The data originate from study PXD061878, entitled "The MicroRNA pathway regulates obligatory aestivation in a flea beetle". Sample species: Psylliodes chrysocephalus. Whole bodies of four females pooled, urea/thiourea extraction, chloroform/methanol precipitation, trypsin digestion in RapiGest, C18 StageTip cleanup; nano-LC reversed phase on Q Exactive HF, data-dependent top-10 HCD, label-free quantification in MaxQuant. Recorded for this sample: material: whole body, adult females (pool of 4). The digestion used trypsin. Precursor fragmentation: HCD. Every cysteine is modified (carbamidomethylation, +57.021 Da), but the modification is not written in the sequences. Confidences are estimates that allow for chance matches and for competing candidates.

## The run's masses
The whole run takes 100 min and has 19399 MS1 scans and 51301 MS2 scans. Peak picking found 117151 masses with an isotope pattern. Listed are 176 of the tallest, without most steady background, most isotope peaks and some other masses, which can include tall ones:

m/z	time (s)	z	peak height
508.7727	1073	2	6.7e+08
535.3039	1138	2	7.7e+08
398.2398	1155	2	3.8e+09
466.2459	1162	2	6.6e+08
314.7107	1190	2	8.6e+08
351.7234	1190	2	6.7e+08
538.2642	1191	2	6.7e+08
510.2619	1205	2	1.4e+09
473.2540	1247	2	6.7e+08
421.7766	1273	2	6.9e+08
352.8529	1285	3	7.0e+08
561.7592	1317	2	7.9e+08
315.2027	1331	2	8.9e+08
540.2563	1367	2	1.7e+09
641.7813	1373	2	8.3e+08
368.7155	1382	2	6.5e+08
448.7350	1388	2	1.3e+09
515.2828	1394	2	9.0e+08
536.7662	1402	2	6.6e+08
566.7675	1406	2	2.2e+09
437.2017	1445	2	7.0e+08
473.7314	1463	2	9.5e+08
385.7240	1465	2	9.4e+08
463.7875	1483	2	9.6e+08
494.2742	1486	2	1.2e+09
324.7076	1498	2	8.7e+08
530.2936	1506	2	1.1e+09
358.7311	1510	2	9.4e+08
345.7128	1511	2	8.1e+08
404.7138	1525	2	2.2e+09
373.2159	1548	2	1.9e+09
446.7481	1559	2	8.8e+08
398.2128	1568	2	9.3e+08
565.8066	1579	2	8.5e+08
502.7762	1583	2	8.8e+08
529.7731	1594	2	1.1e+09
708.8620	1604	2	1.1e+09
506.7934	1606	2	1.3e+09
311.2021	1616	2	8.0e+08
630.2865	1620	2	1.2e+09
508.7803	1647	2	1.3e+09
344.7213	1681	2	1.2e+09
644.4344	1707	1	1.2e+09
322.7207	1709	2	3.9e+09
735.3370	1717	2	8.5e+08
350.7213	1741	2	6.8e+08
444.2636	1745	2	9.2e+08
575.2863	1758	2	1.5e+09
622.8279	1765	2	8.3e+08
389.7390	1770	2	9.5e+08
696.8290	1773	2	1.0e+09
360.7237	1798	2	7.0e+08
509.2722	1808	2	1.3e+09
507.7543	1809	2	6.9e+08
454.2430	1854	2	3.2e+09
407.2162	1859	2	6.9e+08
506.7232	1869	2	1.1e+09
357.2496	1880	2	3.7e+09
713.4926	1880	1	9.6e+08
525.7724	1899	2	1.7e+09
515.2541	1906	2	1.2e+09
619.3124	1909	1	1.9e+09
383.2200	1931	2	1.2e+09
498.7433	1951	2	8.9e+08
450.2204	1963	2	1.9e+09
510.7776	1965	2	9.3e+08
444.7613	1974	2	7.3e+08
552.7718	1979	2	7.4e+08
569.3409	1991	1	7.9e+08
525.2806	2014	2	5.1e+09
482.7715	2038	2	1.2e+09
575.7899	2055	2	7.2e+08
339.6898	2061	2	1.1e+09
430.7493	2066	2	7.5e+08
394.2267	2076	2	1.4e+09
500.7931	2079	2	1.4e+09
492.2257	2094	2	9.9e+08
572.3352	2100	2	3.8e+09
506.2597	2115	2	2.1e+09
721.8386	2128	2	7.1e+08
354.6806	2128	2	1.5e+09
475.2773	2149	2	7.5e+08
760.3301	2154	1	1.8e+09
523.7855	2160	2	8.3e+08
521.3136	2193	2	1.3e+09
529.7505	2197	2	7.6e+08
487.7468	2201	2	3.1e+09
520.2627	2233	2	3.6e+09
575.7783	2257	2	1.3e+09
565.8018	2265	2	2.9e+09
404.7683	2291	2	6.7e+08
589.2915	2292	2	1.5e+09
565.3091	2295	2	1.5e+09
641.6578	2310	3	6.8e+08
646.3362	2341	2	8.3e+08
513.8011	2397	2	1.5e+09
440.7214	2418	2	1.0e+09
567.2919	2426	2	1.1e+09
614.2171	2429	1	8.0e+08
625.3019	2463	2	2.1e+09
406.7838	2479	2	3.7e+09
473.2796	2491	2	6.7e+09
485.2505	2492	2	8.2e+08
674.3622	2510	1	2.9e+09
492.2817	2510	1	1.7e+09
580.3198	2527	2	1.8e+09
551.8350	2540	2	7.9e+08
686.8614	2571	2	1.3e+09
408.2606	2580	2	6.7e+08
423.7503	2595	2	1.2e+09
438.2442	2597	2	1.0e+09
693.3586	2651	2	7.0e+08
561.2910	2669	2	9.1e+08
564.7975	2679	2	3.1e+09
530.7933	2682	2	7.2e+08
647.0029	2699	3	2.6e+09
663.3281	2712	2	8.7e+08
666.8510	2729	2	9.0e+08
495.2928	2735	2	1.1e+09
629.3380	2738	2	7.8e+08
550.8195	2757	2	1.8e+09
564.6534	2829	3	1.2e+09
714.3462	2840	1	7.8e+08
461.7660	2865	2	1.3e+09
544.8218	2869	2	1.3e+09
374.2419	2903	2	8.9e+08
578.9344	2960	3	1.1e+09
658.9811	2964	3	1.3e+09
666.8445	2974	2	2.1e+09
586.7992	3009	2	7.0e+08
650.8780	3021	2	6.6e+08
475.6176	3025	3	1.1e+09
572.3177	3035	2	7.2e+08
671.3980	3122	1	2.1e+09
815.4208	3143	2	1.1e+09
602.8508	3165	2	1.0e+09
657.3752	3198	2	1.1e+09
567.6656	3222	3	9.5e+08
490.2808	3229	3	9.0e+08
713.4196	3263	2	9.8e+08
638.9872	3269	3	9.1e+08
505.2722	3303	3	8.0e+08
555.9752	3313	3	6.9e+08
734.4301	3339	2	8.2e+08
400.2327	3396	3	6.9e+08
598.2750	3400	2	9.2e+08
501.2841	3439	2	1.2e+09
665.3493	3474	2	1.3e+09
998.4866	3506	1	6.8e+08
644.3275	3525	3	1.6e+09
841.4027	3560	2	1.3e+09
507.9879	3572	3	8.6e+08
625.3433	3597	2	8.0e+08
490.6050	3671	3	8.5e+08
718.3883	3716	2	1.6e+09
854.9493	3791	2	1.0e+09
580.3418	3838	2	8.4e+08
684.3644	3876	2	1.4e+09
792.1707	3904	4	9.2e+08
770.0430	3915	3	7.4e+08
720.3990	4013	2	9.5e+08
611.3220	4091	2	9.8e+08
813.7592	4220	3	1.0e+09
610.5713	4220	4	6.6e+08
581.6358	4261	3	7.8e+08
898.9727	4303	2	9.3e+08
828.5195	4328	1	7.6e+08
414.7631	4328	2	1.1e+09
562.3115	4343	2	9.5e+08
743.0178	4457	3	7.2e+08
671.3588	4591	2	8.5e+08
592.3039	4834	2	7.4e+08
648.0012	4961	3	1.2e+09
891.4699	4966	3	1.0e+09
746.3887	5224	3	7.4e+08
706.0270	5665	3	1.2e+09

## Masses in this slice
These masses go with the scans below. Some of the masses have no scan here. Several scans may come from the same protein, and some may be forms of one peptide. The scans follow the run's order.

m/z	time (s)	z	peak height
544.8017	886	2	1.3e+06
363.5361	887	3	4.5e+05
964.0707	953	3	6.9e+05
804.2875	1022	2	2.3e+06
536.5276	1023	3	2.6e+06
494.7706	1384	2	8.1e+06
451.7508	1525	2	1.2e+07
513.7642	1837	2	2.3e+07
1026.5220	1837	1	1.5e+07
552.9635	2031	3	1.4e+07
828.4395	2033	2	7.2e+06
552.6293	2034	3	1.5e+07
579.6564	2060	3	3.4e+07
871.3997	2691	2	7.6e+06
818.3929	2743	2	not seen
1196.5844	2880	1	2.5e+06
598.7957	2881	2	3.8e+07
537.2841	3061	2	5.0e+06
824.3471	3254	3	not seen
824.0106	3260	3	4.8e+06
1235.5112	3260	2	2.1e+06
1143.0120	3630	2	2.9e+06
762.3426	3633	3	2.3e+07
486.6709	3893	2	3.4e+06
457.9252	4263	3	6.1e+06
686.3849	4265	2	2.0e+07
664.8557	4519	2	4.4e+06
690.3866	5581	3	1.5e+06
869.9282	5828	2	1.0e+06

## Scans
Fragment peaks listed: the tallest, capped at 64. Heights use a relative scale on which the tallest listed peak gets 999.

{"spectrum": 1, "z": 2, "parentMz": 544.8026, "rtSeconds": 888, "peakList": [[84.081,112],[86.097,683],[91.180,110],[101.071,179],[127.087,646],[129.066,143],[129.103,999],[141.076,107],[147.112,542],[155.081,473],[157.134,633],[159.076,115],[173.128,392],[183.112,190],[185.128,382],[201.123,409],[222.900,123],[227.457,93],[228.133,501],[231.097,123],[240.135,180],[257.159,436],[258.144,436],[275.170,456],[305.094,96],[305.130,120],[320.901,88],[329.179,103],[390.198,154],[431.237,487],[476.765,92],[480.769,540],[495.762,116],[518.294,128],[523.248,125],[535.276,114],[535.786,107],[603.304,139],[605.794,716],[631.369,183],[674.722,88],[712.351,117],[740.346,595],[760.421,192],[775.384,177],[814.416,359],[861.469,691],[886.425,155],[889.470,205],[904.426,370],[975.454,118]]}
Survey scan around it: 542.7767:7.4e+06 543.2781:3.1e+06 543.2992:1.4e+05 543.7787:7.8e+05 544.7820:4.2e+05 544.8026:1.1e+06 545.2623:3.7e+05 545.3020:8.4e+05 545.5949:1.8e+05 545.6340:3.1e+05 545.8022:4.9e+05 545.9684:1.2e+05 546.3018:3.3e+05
Peptide call: GAVTEIKDQK
Match probability: 99%
Protein: Uncharacterized protein (PSYICH_LOCUS13381, A0A9P0GET6)
Annotation: 147.112 (y1+); 275.170 (y2+); 390.198 (y3+); 518.294 (y4+); 631.369 (y5+); 760.421 (y6+); 861.469 (y7+); 431.237 (y7++); 480.769 (y8++); 129.066 (b2+); 228.133 (b3+); 329.179 (b4+); 814.416 (b8+); 129.103 (y1-H2O+); 257.159 (y2-H2O+); 258.144 (y2-NH3+); 101.071 (a2+); 535.786 (precursor-H2O++); 84.081 (imm. K-NH3); 86.097 (imm. L/I)

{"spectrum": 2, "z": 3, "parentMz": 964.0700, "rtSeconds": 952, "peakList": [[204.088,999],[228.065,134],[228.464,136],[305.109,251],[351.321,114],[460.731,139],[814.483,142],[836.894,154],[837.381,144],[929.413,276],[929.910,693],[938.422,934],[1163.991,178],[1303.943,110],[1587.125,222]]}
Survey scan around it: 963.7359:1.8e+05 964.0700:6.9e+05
Peptide call: not identified

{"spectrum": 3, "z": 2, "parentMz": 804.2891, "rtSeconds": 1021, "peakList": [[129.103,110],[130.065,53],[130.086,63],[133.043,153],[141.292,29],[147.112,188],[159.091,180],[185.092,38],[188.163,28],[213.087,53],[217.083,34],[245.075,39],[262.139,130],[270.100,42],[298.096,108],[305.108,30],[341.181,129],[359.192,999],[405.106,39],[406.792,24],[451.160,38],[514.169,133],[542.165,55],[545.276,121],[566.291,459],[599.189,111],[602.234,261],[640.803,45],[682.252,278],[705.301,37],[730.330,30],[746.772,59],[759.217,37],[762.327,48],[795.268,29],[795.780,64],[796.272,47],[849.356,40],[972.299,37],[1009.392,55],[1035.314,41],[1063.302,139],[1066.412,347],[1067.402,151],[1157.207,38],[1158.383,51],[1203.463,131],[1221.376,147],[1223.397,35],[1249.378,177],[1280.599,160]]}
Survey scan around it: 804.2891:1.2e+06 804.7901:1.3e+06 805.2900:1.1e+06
Peptide call: DECHGCSGCWPDK
Match probability: 99%
Protein: Uncharacterized protein (PSYICH_LOCUS13381, A0A9P0GET6)
Annotation: 147.112 (y1+); 262.139 (y2+); 359.192 (y3+); 545.276 (y4+); 705.301 (y5+); 762.327 (y6+); 849.356 (y7+); 1009.392 (y8+); 1066.412 (y9+); 1203.463 (y10+); 602.234 (y10++); 682.252 (y11++); 746.772 (y12++); 245.075 (b2+); 405.106 (b3+); 542.165 (b4+); 599.189 (b5+); 759.217 (b6+); 1063.302 (b9+); 1249.378 (b10+); 129.103 (y1-H2O+); 130.086 (y1-NH3+); 341.181 (y3-H2O+); 217.083 (a2+); 514.169 (a4+); 795.780 (precursor-NH3++); 185.092 (internal PD-CO); 213.087 (internal PD); 270.100 (internal CH-CO); 298.096 (internal CH); 133.043 (imm. C(cam)); 159.091 (imm. W)

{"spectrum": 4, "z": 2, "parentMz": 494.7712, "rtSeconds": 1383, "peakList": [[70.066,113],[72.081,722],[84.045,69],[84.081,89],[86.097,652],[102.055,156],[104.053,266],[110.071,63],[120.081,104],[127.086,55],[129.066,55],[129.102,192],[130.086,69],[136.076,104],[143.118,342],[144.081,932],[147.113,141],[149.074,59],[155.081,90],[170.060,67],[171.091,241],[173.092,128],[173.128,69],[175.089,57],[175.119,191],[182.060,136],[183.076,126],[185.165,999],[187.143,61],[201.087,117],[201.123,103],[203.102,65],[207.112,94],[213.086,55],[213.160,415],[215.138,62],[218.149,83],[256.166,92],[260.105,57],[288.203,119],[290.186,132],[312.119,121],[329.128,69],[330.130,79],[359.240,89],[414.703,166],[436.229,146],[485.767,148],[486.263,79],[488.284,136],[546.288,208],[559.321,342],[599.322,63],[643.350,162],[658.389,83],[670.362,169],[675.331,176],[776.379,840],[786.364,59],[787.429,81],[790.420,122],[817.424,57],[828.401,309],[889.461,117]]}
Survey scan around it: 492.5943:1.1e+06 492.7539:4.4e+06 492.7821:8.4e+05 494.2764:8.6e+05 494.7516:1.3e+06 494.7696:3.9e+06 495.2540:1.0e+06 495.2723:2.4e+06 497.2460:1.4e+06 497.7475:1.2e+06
Peptide call: VLTEEELR
Match probability: 95%
Protein: Enoyl-[acyl-carrier-protein] reductase, mitochondrial (PSYICH_LOCUS5898, A0A9P0CUU6)
Annotation: 175.119 (y1+); 288.203 (y2+); 546.288 (y4+); 675.331 (y5+); 776.379 (y6+); 889.461 (y7+); 213.160 (b2+); 436.229 (y7-H2O++); 185.165 (a2+); 485.767 (precursor-H2O++); 187.143 (internal LT-CO); 215.138 (internal LT); 72.081 (imm. V); 84.045 (imm. E-H2O); 86.097 (imm. L/I); 102.055 (imm. E)

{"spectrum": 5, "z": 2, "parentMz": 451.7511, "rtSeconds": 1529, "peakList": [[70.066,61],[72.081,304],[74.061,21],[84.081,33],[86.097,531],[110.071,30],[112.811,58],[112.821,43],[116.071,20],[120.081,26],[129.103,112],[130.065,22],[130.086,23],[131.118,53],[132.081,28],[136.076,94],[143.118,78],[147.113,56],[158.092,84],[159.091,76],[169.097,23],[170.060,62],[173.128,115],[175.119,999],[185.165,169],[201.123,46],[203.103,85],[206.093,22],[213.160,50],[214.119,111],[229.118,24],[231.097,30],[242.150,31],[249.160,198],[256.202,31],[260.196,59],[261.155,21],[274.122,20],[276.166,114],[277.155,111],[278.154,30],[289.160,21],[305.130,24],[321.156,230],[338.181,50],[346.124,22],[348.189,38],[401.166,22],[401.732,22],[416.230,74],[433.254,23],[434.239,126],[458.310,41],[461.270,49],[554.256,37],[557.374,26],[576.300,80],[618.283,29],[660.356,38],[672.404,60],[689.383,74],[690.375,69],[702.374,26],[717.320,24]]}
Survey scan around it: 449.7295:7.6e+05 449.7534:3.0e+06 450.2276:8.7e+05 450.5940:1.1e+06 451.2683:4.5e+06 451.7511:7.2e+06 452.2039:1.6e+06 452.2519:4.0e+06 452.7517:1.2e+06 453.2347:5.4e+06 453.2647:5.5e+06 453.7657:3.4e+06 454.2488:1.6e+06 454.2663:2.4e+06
Peptide call: GGVLDISNK
Match probability: 90%
Protein: arginine kinase (PSYICH_LOCUS9618, A0A9P0D2F0)
Annotation: 147.113 (y1+); 261.155 (y2+); 348.189 (y3+); 461.270 (y4+); 576.300 (y5+); 689.383 (y6+); 214.119 (b3+); 129.103 (y1-H2O+); 130.086 (y1-NH3+); 72.081 (imm. V); 84.081 (imm. K-NH3); 86.097 (imm. L/I)
Another precursor seems to contribute: TEDVGLIR [z=2] - 175.119 (y1+); 231.097 (b2+); 346.124 (b3+); 458.310 (y4+); 557.374 (y5+); 672.404 (y6+)

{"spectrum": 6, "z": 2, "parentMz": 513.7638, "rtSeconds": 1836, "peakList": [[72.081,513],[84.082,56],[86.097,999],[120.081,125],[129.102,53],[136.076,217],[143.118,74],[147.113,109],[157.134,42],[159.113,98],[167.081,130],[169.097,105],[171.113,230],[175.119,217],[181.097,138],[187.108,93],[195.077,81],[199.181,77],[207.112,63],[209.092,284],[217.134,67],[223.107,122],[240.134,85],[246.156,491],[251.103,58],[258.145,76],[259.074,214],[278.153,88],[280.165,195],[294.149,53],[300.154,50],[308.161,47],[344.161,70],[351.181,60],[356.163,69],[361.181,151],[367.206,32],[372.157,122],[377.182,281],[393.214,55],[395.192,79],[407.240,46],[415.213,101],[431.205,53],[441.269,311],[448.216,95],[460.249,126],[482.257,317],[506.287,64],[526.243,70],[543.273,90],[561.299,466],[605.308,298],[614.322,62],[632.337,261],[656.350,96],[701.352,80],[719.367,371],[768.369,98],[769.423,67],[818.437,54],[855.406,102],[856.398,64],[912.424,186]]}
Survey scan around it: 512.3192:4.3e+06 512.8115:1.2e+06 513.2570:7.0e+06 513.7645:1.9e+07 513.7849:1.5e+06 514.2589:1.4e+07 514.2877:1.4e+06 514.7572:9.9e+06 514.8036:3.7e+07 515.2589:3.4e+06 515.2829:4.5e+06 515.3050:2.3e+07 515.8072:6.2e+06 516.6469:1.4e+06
Peptide call: [Gln->pyro-Glu]-QPVSATVDAR
Match probability: 99%
Protein: Uncharacterized protein (PSYICH_LOCUS13381, A0A9P0GET6)
Annotation: 175.119 (y1+); 246.156 (y2+); 361.181 (y3+); 460.249 (y4+); 561.299 (y5+); 632.337 (y6+); 719.367 (y7+); 818.437 (y8+); 209.092 (b2+); 308.161 (b3+); 395.192 (b4+); 614.322 (y6-H2O+); 701.352 (y7-H2O+); 351.181 (y7-H2O++); 377.182 (b4-H2O+); 448.216 (b5-H2O+); 181.097 (a2+); 280.165 (a3+); 159.113 (internal VS-CO); 169.097 (internal VS-H2O); 187.108 (internal VS); 240.134 (internal VSA-H2O); 258.145 (internal VSA); 72.081 (imm. V)

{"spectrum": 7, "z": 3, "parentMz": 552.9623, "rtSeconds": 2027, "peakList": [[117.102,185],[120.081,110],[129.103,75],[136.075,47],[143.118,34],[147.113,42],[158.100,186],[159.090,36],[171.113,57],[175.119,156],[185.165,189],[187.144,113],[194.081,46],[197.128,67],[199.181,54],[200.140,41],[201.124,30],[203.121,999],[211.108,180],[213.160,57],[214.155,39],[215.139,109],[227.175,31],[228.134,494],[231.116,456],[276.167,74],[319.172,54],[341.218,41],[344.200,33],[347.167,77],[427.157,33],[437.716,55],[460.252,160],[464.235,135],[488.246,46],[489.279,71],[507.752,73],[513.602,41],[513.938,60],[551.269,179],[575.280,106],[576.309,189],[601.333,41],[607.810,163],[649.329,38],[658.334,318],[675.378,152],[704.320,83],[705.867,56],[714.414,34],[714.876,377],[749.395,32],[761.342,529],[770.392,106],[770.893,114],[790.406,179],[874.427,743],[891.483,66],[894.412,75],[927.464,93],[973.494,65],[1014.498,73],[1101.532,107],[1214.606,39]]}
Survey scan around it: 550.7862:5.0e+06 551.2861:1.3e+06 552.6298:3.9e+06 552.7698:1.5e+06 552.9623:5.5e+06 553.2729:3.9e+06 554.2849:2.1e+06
Peptide call: VQITLSSHDVSGLSGR picked at isotope +1
Match probability: 99%
Protein: 4a-hydroxytetrahydrobiopterin dehydratase (PSYICH_LOCUS11305, A0A9P0D1Y1)
Annotation: 175.119 (y1+); 319.172 (y3+); 489.279 (y5+); 576.309 (y6+); 675.378 (y7+); 790.406 (y8+); 927.464 (y9+); 464.235 (y9++); 1014.498 (y10+); 507.752 (y10++); 1101.532 (y11+); 551.269 (y11++); 1214.606 (y12+); 607.810 (y12++); 658.334 (y13++); 714.876 (y14++); 228.134 (b2+); 341.218 (b3+); 649.329 (y13-H2O++); 705.867 (y14-H2O++); 770.392 (y15-NH3++); 211.108 (b2-NH3+); 200.140 (a2+); 427.157 (internal SSHD); 770.893 (y15-NH3++ iso1)

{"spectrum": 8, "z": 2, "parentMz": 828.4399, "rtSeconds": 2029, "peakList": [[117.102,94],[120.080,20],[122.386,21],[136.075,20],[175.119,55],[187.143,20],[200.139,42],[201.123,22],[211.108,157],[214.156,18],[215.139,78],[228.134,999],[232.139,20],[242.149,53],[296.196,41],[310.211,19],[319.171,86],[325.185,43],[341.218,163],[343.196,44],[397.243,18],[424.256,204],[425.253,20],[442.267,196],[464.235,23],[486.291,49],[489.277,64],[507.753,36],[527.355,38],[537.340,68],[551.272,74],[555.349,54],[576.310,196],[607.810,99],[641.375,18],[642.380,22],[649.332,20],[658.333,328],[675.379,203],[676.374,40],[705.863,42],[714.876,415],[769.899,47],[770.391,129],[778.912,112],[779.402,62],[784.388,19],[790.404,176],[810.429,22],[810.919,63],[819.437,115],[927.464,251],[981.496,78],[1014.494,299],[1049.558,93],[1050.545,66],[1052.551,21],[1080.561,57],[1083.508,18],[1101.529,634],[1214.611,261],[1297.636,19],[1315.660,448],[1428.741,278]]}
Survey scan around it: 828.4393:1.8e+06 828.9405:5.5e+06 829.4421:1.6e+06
Peptide call: VQITLSSHDVSGLSGR
Match probability: 99%
Protein: 4a-hydroxytetrahydrobiopterin dehydratase (PSYICH_LOCUS11305, A0A9P0D1Y1)
Annotation: 175.119 (y1+); 232.139 (y2+); 319.171 (y3+); 489.277 (y5+); 576.310 (y6+); 675.379 (y7+); 790.404 (y8+); 927.464 (y9+); 464.235 (y9++); 1014.494 (y10+); 507.753 (y10++); 1101.529 (y11+); 551.272 (y11++); 1214.611 (y12+); 607.810 (y12++); 1315.660 (y13+); 658.333 (y13++); 1428.741 (y14+); 714.876 (y14++); 778.912 (y15++); 228.134 (b2+); 341.218 (b3+); 442.267 (b4+); 555.349 (b5+); 642.380 (b6+); 981.496 (b9+); 1080.561 (b10+); 1083.508 (y11-H2O+); 1297.636 (y13-H2O+); 649.332 (y13-H2O++); 705.863 (y14-H2O++); 769.899 (y15-H2O++); 770.391 (y15-NH3++); 211.108 (b2-NH3+); 424.256 (b4-H2O+); 537.340 (b5-H2O+); 200.139 (a2+); 527.355 (a5+); 819.437 (precursor-H2O++); 187.143 (internal IT-CO); 201.123 (internal LS); 214.156 (internal QI-CO); 215.139 (internal IT); 242.149 (internal QI); 325.185 (internal QIT-H2O); 343.196 (internal QIT)

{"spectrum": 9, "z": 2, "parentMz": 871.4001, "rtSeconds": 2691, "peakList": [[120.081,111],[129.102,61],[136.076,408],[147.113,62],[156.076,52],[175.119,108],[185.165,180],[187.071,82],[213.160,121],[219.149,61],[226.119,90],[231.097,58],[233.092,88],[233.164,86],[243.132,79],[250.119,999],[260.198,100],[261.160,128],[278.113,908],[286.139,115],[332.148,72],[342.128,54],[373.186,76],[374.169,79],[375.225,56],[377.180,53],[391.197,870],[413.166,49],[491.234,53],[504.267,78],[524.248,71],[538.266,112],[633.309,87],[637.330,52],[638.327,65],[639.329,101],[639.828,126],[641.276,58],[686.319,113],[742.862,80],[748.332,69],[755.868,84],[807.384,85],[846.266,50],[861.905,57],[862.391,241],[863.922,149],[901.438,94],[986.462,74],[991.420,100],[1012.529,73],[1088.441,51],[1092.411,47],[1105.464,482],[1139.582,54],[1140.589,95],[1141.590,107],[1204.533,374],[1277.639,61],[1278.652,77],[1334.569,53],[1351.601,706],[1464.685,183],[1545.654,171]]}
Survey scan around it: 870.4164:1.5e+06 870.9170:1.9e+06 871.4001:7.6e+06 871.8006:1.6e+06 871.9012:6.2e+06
Peptide call: NYIFVNENDEEDLK
Match probability: 99%
Protein: Uncharacterized protein (PSYICH_LOCUS13381, A0A9P0GET6)
Annotation: 147.113 (y1+); 260.198 (y2+); 375.225 (y3+); 504.267 (y4+); 633.309 (y5+); 748.332 (y6+); 991.420 (y8+); 1105.464 (y9+); 1204.533 (y10+); 1351.601 (y11+); 1464.685 (y12+); 278.113 (b2+); 391.197 (b3+); 538.266 (b4+); 637.330 (b5+); 129.102 (y1-H2O+); 1088.441 (y9-NH3+); 1334.569 (y11-NH3+); 373.186 (b3-H2O+); 374.169 (b3-NH3+); 250.119 (a2+); 233.164 (internal IF-CO); 261.160 (internal IF); 120.081 (imm. F); 136.076 (imm. Y)
Another precursor seems to contribute: TETMHQNLFLFSDR [z=2] - 175.119 (y1+); 231.097 (b2+); 332.148 (b3+); 377.180 (y3+); 524.248 (y4+); 1139.582 (y9+)

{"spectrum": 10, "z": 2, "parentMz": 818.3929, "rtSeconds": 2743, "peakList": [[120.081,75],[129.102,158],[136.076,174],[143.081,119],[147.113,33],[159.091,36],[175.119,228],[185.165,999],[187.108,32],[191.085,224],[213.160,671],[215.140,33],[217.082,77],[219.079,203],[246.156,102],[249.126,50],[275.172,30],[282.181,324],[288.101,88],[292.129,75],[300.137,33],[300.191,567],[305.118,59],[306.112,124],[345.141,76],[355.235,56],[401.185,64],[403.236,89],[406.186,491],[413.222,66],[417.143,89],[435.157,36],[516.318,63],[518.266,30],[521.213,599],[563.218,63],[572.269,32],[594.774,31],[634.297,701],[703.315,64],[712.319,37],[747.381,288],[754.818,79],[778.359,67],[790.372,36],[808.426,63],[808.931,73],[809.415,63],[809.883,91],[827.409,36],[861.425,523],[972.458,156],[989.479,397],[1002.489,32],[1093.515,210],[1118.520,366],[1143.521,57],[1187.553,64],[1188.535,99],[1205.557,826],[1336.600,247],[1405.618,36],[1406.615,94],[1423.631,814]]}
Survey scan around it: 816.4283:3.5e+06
Peptide call: LVSMSEQNLLDCAR
Match probability: 99%
Protein: Uncharacterized protein (PSYICH_LOCUS13381, A0A9P0GET6)
Annotation: 175.119 (y1+); 246.156 (y2+); 406.186 (y3+); 521.213 (y4+); 634.297 (y5+); 747.381 (y6+); 861.425 (y7+); 989.479 (y8+); 1118.520 (y9+); 1205.557 (y10+); 1336.600 (y11+); 1423.631 (y12+); 712.319 (y12++); 213.160 (b2+); 300.191 (b3+); 518.266 (b5+); 1002.489 (b9+); 972.458 (y8-NH3+); 1187.553 (y10-H2O+); 1188.535 (y10-NH3+); 594.774 (y10-NH3++); 1405.618 (y12-H2O+); 1406.615 (y12-NH3+); 703.315 (y12-H2O++); 282.181 (b3-H2O+); 413.222 (b4-H2O+); 185.165 (a2+); 809.883 (precursor-NH3++); 187.108 (internal VS); 191.085 (internal SM-CO); 217.082 (internal SE); 219.079 (internal SM); 288.101 (internal SMS-H2O); 306.112 (internal SMS); 345.141 (internal SEQ); 435.157 (internal SMSE)

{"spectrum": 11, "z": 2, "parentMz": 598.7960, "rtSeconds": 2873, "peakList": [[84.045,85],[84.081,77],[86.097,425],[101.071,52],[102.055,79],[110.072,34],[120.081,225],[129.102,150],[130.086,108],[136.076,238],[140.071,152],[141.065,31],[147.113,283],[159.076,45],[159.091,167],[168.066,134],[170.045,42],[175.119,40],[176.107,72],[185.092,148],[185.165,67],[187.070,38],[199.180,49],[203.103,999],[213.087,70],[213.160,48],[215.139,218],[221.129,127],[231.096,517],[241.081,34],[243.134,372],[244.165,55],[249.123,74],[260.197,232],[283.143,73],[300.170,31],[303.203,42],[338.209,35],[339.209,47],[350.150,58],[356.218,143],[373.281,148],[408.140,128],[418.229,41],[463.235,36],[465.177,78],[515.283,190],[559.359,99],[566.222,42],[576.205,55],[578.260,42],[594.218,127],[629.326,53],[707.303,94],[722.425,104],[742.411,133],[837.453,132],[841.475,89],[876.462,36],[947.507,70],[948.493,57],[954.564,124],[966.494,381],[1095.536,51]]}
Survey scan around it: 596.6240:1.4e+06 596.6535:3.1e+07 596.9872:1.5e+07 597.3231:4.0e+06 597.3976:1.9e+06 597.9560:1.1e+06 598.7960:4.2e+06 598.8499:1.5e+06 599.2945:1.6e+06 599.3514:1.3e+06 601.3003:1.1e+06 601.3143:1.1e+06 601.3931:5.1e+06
Peptide call: TEEDYWIIK
Match probability: 99%
Protein: Uncharacterized protein (PSYICH_LOCUS13381, A0A9P0GET6)
Annotation: 147.113 (y1+); 260.197 (y2+); 373.281 (y3+); 559.359 (y4+); 722.425 (y5+); 837.453 (y6+); 966.494 (y7+); 1095.536 (y8+); 231.096 (b2+); 129.102 (y1-H2O+); 130.086 (y1-NH3+); 213.087 (b2-H2O+); 203.103 (a2+); 300.170 (internal WI); 350.150 (internal YW); 408.140 (internal EDY); 463.235 (internal YWI); 465.177 (internal DYW); 578.260 (internal DYWI); 594.218 (internal EDYW); 84.045 (imm. E-H2O); 84.081 (imm. K-NH3); 86.097 (imm. L/I); 102.055 (imm. E); 136.076 (imm. Y); 159.091 (imm. W)

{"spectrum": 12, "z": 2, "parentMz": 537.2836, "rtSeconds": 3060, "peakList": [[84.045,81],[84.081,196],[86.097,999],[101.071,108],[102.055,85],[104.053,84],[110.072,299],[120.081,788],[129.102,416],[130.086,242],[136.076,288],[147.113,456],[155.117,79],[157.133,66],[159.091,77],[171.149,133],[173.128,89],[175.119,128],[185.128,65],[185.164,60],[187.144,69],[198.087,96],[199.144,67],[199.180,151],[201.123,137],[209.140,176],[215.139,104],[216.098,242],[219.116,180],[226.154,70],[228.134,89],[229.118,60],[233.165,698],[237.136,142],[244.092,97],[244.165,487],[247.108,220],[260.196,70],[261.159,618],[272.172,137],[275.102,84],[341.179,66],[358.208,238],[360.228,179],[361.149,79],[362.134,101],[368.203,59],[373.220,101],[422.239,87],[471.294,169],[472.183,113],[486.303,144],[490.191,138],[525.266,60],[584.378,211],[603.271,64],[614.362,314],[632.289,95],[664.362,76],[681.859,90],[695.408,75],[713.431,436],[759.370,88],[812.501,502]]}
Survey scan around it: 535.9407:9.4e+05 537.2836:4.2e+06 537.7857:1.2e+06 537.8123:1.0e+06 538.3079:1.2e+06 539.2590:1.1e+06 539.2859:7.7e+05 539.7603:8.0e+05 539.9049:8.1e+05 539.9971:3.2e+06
Peptide call: [Gln->pyro-Glu]-QYSQLLNPK
Match probability: 99%
Protein: ATP synthase mitochondrial F1 complex assembly factor 1 (PSYICH_LOCUS10112, A0A9P0GBF1)
Annotation: 147.113 (y1+); 244.165 (y2+); 358.208 (y3+); 471.294 (y4+); 584.378 (y5+); 275.102 (b2+); 362.134 (b3+); 490.191 (b4+); 603.271 (b5+); 129.102 (y1-H2O+); 130.086 (y1-NH3+); 226.154 (y2-H2O+); 341.179 (y3-NH3+); 695.408 (y6-NH3+); 472.183 (b4-H2O+); 84.045 (a1+); 247.108 (a2+); 84.081 (imm. K-NH3); 86.097 (imm. L/I); 101.071 (imm. Q); 136.076 (imm. Y)

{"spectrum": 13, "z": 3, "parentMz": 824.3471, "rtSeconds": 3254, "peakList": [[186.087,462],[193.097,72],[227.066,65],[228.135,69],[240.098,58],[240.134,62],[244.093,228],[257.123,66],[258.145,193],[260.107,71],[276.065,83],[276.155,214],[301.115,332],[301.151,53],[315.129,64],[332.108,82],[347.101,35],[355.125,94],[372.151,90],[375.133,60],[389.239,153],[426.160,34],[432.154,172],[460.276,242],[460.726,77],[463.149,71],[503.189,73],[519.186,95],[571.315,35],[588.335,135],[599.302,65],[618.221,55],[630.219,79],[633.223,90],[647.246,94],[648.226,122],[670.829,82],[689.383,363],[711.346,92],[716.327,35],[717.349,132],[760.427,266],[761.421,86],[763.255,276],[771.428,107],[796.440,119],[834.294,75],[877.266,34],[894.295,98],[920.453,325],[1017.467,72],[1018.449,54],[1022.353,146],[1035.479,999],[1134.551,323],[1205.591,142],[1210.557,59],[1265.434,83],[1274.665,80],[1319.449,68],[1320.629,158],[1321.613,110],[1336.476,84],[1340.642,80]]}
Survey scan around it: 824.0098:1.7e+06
Peptide call: NADMSEDMQQDAVDCATQAIEK picked at isotope +1
Match probability: 99%
Protein: Dynein light chain (PSYICH_LOCUS184, A0A9P0G760)
Annotation: 276.155 (y2+); 389.239 (y3+); 460.276 (y4+); 588.335 (y5+); 689.383 (y6+); 760.427 (y7+); 920.453 (y8+); 460.726 (y8++); 1035.479 (y9+); 1134.551 (y10+); 1205.591 (y11+); 186.087 (b2+); 301.115 (b3+); 432.154 (b4+); 519.186 (b5+); 648.226 (b6+); 763.255 (b7+); 894.295 (b8+); 1022.353 (b9+); 1265.434 (b11+); 1336.476 (b12+); 258.145 (y2-H2O+); 571.315 (y5-NH3+); 1017.467 (y9-H2O+); 1018.449 (y9-NH3+); 716.327 (y13-NH3++); 630.219 (b6-H2O+); 877.266 (b8-NH3+); 1319.449 (b12-NH3+); 244.093 (internal QD); 257.123 (internal QQ); 260.107 (internal MQ); 276.065 (internal DC); 301.151 (internal ATQ); 315.129 (internal QDA); 332.108 (internal SED); 347.101 (internal DCA); 372.151 (internal QQD); 375.133 (internal DMQ); 463.149 (internal DMSE); 503.189 (internal DMQQ)

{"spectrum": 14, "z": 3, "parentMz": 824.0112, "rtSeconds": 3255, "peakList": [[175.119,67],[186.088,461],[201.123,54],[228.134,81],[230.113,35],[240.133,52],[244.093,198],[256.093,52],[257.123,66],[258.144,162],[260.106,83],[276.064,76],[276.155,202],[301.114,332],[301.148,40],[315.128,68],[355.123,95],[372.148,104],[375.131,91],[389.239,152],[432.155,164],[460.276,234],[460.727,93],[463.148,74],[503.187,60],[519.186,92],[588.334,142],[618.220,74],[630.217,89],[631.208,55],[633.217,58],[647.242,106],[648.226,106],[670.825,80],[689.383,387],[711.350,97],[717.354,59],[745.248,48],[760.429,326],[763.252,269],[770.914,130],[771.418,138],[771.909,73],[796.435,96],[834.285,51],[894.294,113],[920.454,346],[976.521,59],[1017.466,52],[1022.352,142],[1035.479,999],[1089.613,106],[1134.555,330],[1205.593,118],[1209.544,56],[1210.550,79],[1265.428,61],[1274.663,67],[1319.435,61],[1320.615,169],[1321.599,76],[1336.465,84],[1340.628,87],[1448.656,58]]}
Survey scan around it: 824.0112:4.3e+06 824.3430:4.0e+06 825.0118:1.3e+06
Peptide call: NADMSEDMQQDAVDCATQAIEK
Match probability: 99%
Protein: Dynein light chain (PSYICH_LOCUS184, A0A9P0G760)
Annotation: 276.155 (y2+); 389.239 (y3+); 460.276 (y4+); 588.334 (y5+); 689.383 (y6+); 760.429 (y7+); 920.454 (y8+); 460.727 (y8++); 1035.479 (y9+); 1134.555 (y10+); 1205.593 (y11+); 1320.615 (y12+); 1448.656 (y13+); 186.088 (b2+); 301.114 (b3+); 432.155 (b4+); 519.186 (b5+); 648.226 (b6+); 763.252 (b7+); 894.294 (b8+); 1022.352 (b9+); 1265.428 (b11+); 1336.465 (b12+); 258.144 (y2-H2O+); 1017.466 (y9-H2O+); 630.217 (b6-H2O+); 631.208 (b6-NH3+); 745.248 (b7-H2O+); 1319.435 (b12-NH3+); 230.113 (internal TQ); 244.093 (internal QD); 257.123 (internal QQ); 260.106 (internal MQ); 276.064 (internal DC); 301.148 (internal ATQ); 315.128 (internal QDA); 372.148 (internal QQD); 375.131 (internal DMQ); 463.148 (internal DMSE)

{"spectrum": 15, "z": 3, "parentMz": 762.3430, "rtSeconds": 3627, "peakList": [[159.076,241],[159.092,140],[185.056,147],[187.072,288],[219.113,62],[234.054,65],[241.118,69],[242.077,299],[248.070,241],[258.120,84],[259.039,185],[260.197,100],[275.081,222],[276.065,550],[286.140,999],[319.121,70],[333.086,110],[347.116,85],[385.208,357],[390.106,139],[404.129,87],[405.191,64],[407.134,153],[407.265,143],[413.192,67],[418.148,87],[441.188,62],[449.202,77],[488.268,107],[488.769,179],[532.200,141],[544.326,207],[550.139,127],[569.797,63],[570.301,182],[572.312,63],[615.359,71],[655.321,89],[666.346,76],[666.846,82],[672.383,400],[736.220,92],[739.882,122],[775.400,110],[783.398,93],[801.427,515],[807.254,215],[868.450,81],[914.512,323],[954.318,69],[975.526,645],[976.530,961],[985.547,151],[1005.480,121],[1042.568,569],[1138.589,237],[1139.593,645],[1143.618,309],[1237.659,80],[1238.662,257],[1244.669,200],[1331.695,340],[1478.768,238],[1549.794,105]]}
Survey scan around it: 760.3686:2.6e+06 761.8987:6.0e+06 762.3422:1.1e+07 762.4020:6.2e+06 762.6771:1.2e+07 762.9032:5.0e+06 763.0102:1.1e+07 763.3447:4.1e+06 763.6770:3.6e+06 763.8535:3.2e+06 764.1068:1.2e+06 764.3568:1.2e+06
Peptide call: DCGGCWAFSTTGAIEGAHFIK
Match probability: 99%
Protein: Uncharacterized protein (PSYICH_LOCUS13381, A0A9P0GET6)
Annotation: 260.197 (y2+); 407.265 (y3+); 544.326 (y4+); 615.359 (y5+); 672.383 (y6+); 801.427 (y7+); 914.512 (y8+); 985.547 (y9+); 1042.568 (y10+); 1143.618 (y11+); 572.312 (y11++); 1244.669 (y12+); 1331.695 (y13+); 666.346 (y13++); 1478.768 (y14+); 739.882 (y14++); 1549.794 (y15+); 775.400 (y15++); 868.450 (y16++); 1005.480 (y19++); 276.065 (b2+); 333.086 (b3+); 390.106 (b4+); 550.139 (b5+); 736.220 (b6+); 807.254 (b7+); 954.318 (b8+); 248.070 (a2+); 159.076 (internal TG); 219.113 (internal AF); 275.081 (internal CGG); 319.121 (internal CW-CO); 347.116 (internal CW); 405.191 (internal WAF); 413.192 (internal GAHF); 159.092 (imm. W); 666.846 (y13++ iso1)
Another precursor seems to contribute: DAVVYPVQVTFER [z=2] - 187.072 (b2+); 286.140 (b3+); 385.208 (b4+); 975.526 (y8+); 1138.589 (y9+); 1237.659 (y10+)

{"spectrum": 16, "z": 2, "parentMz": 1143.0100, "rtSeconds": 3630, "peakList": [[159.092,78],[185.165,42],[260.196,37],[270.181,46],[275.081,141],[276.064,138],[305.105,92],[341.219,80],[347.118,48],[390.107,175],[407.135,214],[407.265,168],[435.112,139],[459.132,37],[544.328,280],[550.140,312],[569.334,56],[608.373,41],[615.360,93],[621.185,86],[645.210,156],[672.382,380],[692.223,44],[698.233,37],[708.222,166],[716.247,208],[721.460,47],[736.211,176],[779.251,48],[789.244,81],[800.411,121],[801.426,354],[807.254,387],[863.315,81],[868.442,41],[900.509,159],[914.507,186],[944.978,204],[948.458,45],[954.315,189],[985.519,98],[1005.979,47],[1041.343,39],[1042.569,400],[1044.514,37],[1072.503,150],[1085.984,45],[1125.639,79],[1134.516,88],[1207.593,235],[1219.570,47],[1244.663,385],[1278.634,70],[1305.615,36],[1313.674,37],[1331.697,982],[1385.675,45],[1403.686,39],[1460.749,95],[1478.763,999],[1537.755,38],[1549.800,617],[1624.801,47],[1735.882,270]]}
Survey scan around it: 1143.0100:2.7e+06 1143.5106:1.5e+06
Same neutral mass as scan 15, at another charge and at about the same time. Recurring here: scan 15's y7+, y8+, y10+, y12+, y13+, y14+, y15+ and y16++.
Peptide call: DCGGCWAFSTTGAIEGAHFIK
Match probability: 99%
Protein: Uncharacterized protein (PSYICH_LOCUS13381, A0A9P0GET6)
Annotation: 260.196 (y2+); 407.265 (y3+); 544.328 (y4+); 615.360 (y5+); 672.382 (y6+); 801.426 (y7+); 914.507 (y8+); 1042.569 (y10+); 1244.663 (y12+); 1331.697 (y13+); 1478.763 (y14+); 1549.800 (y15+); 1735.882 (y16+); 868.442 (y16++); 948.458 (y17++); 276.064 (b2+); 390.107 (b4+); 550.140 (b5+); 736.211 (b6+); 807.254 (b7+); 954.315 (b8+); 1313.674 (y13-H2O+); 1460.749 (y14-H2O+); 789.244 (b7-H2O+); 708.222 (a6+); 275.081 (internal CGG); 347.118 (internal CW); 435.112 (internal CGGC); 159.092 (imm. W)

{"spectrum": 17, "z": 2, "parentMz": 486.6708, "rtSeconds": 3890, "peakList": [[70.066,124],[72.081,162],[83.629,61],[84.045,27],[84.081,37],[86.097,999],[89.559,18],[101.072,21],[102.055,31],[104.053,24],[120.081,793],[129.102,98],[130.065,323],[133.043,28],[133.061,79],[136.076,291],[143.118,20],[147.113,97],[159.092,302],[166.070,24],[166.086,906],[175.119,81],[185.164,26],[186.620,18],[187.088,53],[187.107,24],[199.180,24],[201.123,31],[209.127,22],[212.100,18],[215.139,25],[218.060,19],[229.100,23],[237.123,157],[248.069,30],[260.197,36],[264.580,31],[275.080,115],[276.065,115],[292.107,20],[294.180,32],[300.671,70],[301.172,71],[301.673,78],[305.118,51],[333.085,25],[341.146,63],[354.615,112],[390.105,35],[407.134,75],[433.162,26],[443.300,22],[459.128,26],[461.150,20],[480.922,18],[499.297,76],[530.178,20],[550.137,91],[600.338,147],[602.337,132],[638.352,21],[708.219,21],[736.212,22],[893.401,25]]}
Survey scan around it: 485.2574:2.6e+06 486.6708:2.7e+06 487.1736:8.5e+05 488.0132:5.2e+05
Compared with scan 16, this peptide measures about 1312.68 Da lighter. The peaks in common include scan 16's b2+, b4+, b5+ and b6+. Shifted by that mass: scan 16's y14+ to 166.086 (y1+ here), y15+ to 237.123 (y2+ here).
Peptide call: DCGGCWAF
Match probability: 98%
Protein: Uncharacterized protein (PSYICH_LOCUS13381, A0A9P0GET6)
Annotation: 166.086 (y1+); 237.123 (y2+); 276.065 (b2+); 333.085 (b3+); 390.105 (b4+); 550.137 (b5+); 736.212 (b6+); 248.069 (a2+); 708.219 (a6+); 275.080 (internal CGG); 120.081 (imm. F); 133.043 (imm. C(cam)); 159.092 (imm. W)

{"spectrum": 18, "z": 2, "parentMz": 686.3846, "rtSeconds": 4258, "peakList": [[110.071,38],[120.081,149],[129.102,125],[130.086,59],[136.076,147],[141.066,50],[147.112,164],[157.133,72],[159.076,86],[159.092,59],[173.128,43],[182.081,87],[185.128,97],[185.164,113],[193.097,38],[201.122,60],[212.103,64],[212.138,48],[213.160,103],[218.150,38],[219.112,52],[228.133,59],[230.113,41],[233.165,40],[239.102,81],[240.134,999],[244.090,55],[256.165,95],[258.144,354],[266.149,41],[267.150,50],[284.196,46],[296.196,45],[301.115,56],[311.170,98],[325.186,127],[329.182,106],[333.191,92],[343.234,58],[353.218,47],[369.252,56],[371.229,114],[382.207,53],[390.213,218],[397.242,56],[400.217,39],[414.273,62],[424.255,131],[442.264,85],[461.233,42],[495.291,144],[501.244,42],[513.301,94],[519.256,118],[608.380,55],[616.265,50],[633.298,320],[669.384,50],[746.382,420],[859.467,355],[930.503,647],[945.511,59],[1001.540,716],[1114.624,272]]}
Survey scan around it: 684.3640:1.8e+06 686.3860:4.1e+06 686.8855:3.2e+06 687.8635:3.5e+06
Peptide call: GTVLAALLNEGWK
Match probability: 99%
Protein: 4a-hydroxytetrahydrobiopterin dehydratase (PSYICH_LOCUS11305, A0A9P0D1Y1)
Annotation: 147.112 (y1+); 333.191 (y2+); 390.213 (y3+); 519.256 (y4+); 633.298 (y5+); 746.382 (y6+); 859.467 (y7+); 930.503 (y8+); 1001.540 (y9+); 1114.624 (y10+); 159.076 (b2+); 258.144 (b3+); 371.229 (b4+); 442.264 (b5+); 513.301 (b6+); 129.102 (y1-H2O+); 130.086 (y1-NH3+); 501.244 (y4-H2O+); 141.066 (b2-H2O+); 240.134 (b3-H2O+); 353.218 (b4-H2O+); 424.255 (b5-H2O+); 495.291 (b6-H2O+); 608.380 (b7-H2O+); 343.234 (a4+); 414.273 (a5+); 157.133 (internal LA-CO); 173.128 (internal TV-CO); 185.128 (internal LA); 185.164 (internal VL-CO); 201.122 (internal TV); 213.160 (internal VL); 228.133 (internal LN); 244.090 (internal NE); 256.165 (internal LAA); 284.196 (internal VLA); 301.115 (internal NEG); 159.092 (imm. W)

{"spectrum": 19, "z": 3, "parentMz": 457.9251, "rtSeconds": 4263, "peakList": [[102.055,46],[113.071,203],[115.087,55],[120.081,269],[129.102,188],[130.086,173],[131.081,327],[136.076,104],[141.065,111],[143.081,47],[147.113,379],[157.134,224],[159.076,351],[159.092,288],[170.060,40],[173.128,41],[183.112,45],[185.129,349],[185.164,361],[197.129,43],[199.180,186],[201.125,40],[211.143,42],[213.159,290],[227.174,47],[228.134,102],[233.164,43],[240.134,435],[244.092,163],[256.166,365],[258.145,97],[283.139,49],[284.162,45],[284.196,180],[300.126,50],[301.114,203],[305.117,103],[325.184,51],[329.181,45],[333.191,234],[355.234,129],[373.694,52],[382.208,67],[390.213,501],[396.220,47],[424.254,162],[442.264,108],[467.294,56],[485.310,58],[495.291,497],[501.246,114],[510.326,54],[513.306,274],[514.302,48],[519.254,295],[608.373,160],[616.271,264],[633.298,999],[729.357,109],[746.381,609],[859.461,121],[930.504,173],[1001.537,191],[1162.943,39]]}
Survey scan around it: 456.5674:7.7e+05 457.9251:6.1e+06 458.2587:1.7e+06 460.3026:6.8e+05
The same neutral mass as scan 18, at another charge and at about the same time. Shared peaks include that scan's y2+, y3+, y4+, y5+, y6+, y7+, y8+ and y9+.
Peptide call: GTVLAALLNEGWK
Match probability: 99%
Protein: 4a-hydroxytetrahydrobiopterin dehydratase (PSYICH_LOCUS11305, A0A9P0D1Y1)
Annotation: 147.113 (y1+); 333.191 (y2+); 390.213 (y3+); 519.254 (y4+); 633.298 (y5+); 746.381 (y6+); 373.694 (y6++); 859.461 (y7+); 930.504 (y8+); 1001.537 (y9+); 159.076 (b2+); 258.145 (b3+); 442.264 (b5+); 513.306 (b6+); 129.102 (y1-H2O+); 130.086 (y1-NH3+); 501.246 (y4-H2O+); 616.271 (y5-NH3+); 729.357 (y6-NH3+); 141.065 (b2-H2O+); 240.134 (b3-H2O+); 424.254 (b5-H2O+); 495.291 (b6-H2O+); 608.373 (b7-H2O+); 131.081 (a2+); 485.310 (a6+); 115.087 (internal AA-CO); 143.081 (internal AA); 157.134 (internal LA-CO); 173.128 (internal TV-CO); 183.112 (internal TV-H2O); 185.129 (internal LA); 185.164 (internal VL-CO); 199.180 (internal LL-CO); 201.125 (internal TV); 213.159 (internal VL); 227.174 (internal LL); 228.134 (internal LN); 244.092 (internal NE); 256.166 (internal LAA); 284.196 (internal VLA); 301.114 (internal NEG); 355.234 (internal VLAA); 102.055 (imm. E); 159.092 (imm. W)

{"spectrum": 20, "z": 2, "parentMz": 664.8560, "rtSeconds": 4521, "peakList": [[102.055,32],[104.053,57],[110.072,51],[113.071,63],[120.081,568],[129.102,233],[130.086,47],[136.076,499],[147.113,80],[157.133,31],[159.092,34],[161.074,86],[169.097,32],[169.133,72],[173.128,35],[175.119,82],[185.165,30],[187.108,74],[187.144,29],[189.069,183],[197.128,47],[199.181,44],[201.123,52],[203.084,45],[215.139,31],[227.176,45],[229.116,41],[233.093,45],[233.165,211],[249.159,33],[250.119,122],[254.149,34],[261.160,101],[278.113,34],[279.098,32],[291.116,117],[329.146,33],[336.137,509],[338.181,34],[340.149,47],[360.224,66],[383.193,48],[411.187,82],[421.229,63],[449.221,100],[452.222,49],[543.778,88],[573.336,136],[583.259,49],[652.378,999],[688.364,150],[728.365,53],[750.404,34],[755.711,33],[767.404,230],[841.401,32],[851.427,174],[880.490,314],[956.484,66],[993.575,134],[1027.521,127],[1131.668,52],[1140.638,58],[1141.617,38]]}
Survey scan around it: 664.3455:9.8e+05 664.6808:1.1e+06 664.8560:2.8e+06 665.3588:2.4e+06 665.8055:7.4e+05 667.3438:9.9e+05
Peptide call: not identified

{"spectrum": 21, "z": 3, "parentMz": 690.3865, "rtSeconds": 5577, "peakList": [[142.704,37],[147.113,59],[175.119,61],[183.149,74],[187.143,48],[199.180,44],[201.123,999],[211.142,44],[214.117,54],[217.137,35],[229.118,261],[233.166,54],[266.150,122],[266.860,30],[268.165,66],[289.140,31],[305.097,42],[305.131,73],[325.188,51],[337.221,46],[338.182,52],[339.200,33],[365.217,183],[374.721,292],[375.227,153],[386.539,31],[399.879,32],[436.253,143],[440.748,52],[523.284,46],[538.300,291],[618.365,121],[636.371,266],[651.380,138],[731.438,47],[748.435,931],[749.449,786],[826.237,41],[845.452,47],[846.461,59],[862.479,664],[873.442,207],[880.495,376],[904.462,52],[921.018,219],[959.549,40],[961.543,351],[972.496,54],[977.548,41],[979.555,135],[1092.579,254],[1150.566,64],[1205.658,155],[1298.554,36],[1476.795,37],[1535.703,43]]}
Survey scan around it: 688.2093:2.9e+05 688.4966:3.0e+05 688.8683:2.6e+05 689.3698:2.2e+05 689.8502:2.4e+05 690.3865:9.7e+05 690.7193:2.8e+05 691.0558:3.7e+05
Peptide call: DLPPAVASILMVNPLTVYR
Match probability: 99%
Protein: Enoyl-[acyl-carrier-protein] reductase, mitochondrial (PSYICH_LOCUS5898, A0A9P0CUU6)
Annotation: 175.119 (y1+); 338.182 (y2+); 538.300 (y4+); 651.380 (y5+); 748.435 (y6+); 374.721 (y6++); 862.479 (y7+); 961.543 (y8+); 1092.579 (y9+); 1205.658 (y10+); 1476.795 (y13+); 921.018 (y17++); 229.118 (b2+); 977.548 (b10+); 845.452 (y7-NH3+); 846.461 (b9-H2O+); 959.549 (b10-H2O+); 201.123 (a2+); 183.149 (internal LP-CO); 211.142 (internal LP); 214.117 (internal VN); 266.150 (internal PPA); 268.165 (internal PAV); 325.188 (internal NPL); 339.200 (internal PAVA); 365.217 (internal PPAV); 436.253 (internal PPAVA); 523.284 (internal PPAVAS)

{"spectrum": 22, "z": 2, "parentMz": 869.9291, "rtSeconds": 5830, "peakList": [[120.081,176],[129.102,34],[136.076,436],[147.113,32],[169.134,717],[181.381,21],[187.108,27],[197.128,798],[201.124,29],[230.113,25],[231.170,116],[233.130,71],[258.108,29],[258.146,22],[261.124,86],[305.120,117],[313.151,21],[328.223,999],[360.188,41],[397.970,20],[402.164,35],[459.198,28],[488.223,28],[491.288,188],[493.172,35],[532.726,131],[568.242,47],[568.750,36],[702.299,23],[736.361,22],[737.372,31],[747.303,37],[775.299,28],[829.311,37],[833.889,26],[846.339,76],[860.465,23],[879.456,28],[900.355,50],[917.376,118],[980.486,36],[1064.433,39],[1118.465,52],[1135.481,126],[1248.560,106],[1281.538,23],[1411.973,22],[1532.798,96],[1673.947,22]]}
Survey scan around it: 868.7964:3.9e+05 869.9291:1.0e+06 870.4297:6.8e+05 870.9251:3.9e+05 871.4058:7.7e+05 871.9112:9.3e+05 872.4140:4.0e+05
Peptide call: NTN[Deamidated]NCGIAAFALYPVL
Match probability: 50%
Other contenders: NTNN[Deamidated]CGIAAFALYPVL (prob. 40%)
Protein: Uncharacterized protein (PSYICH_LOCUS13381, A0A9P0GET6)
Annotation (first sequence): 231.170 (y2+); 328.223 (y3+); 491.288 (y4+); 775.299 (b7+); 846.339 (b8+); 917.376 (b9+); 1064.433 (b10+); 1135.481 (b11+); 1248.560 (b12+); 829.311 (b8-NH3+); 900.355 (b9-NH3+); 1118.465 (b11-NH3+); 747.303 (a7+); 169.134 (internal PV-CO); 197.128 (internal PV); 233.130 (internal YP-CO); 261.124 (internal YP); 360.188 (internal YPV); 120.081 (imm. F); 136.076 (imm. Y)

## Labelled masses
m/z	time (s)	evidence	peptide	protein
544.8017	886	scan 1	GAVTEIKDQK	Uncharacterized protein (A0A9P0GET6)
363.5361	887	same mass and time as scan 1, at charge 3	GAVTEIKDQK	Uncharacterized protein (A0A9P0GET6)
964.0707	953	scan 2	unknown	-
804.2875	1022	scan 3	DECHGCSGCWPDK	Uncharacterized protein (A0A9P0GET6)
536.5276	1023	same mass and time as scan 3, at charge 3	DECHGCSGCWPDK	Uncharacterized protein (A0A9P0GET6)
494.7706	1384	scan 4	VLTEEELR	Enoyl-[acyl-carrier-protein] reductase, mitochondrial (A0A9P0CUU6)
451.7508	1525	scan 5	GGVLDISNK	arginine kinase (A0A9P0D2F0)
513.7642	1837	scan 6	[Gln->pyro-Glu]-QPVSATVDAR	Uncharacterized protein (A0A9P0GET6)
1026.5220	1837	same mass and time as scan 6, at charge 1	[Gln->pyro-Glu]-QPVSATVDAR	Uncharacterized protein (A0A9P0GET6)
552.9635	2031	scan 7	VQITLSSHDVSGLSGR picked at isotope +1	4a-hydroxytetrahydrobiopterin dehydratase (A0A9P0D1Y1)
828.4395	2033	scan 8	VQITLSSHDVSGLSGR	4a-hydroxytetrahydrobiopterin dehydratase (A0A9P0D1Y1)
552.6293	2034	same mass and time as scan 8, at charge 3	VQITLSSHDVSGLSGR	4a-hydroxytetrahydrobiopterin dehydratase (A0A9P0D1Y1)
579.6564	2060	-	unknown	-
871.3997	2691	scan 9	NYIFVNENDEEDLK	Uncharacterized protein (A0A9P0GET6)
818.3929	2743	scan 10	LVSMSEQNLLDCAR	Uncharacterized protein (A0A9P0GET6)
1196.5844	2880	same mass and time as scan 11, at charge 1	TEEDYWIIK	Uncharacterized protein (A0A9P0GET6)
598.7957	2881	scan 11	TEEDYWIIK	Uncharacterized protein (A0A9P0GET6)
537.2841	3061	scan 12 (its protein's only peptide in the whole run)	[Gln->pyro-Glu]-QYSQLLNPK	ATP synthase mitochondrial F1 complex assembly factor 1 (A0A9P0GBF1) (rests on one peptide)
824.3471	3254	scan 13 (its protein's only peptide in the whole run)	NADMSEDMQQDAVDCATQAIEK picked at isotope +1	Dynein light chain (A0A9P0G760) (rests on one peptide)
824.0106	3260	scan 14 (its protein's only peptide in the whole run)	NADMSEDMQQDAVDCATQAIEK	Dynein light chain (A0A9P0G760) (rests on one peptide)
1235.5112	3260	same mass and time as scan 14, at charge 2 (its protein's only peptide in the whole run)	NADMSEDMQQDAVDCATQAIEK	Dynein light chain (A0A9P0G760) (rests on one peptide)
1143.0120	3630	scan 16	DCGGCWAFSTTGAIEGAHFIK	Uncharacterized protein (A0A9P0GET6)
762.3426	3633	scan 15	DCGGCWAFSTTGAIEGAHFIK	Uncharacterized protein (A0A9P0GET6)
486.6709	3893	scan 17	DCGGCWAF	Uncharacterized protein (A0A9P0GET6)
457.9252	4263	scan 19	GTVLAALLNEGWK	4a-hydroxytetrahydrobiopterin dehydratase (A0A9P0D1Y1)
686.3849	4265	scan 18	GTVLAALLNEGWK	4a-hydroxytetrahydrobiopterin dehydratase (A0A9P0D1Y1)
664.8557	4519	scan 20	unknown	-
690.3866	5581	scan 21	DLPPAVASILMVNPLTVYR	Enoyl-[acyl-carrier-protein] reductase, mitochondrial (A0A9P0CUU6)
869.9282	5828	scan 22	NTN[Deamidated]NCGIAAFALYPVL (site uncertain)	Uncharacterized protein (A0A9P0GET6)

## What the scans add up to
- Scans 1, 3, 6, 9, 10, 11, 15, 16, 17 and 22: 9 peptides of Uncharacterized protein (PSYICH_LOCUS13381, A0A9P0GET6). These scans cover residues 123-153, 157-183, 221-234, 240-249, 285-293 and 311-326 of its 326 residues.
- Scans 4 and 21: 2 peptides of Enoyl-[acyl-carrier-protein] reductase, mitochondrial (PSYICH_LOCUS5898, A0A9P0CUU6). These scans cover residues 144-162 and 225-232 of its 360 residues.
- Scans 7, 8, 18 and 19: 2 peptides of 4a-hydroxytetrahydrobiopterin dehydratase (PSYICH_LOCUS11305, A0A9P0D1Y1). These scans cover residues 70-82 and 129-144 of its 161 residues.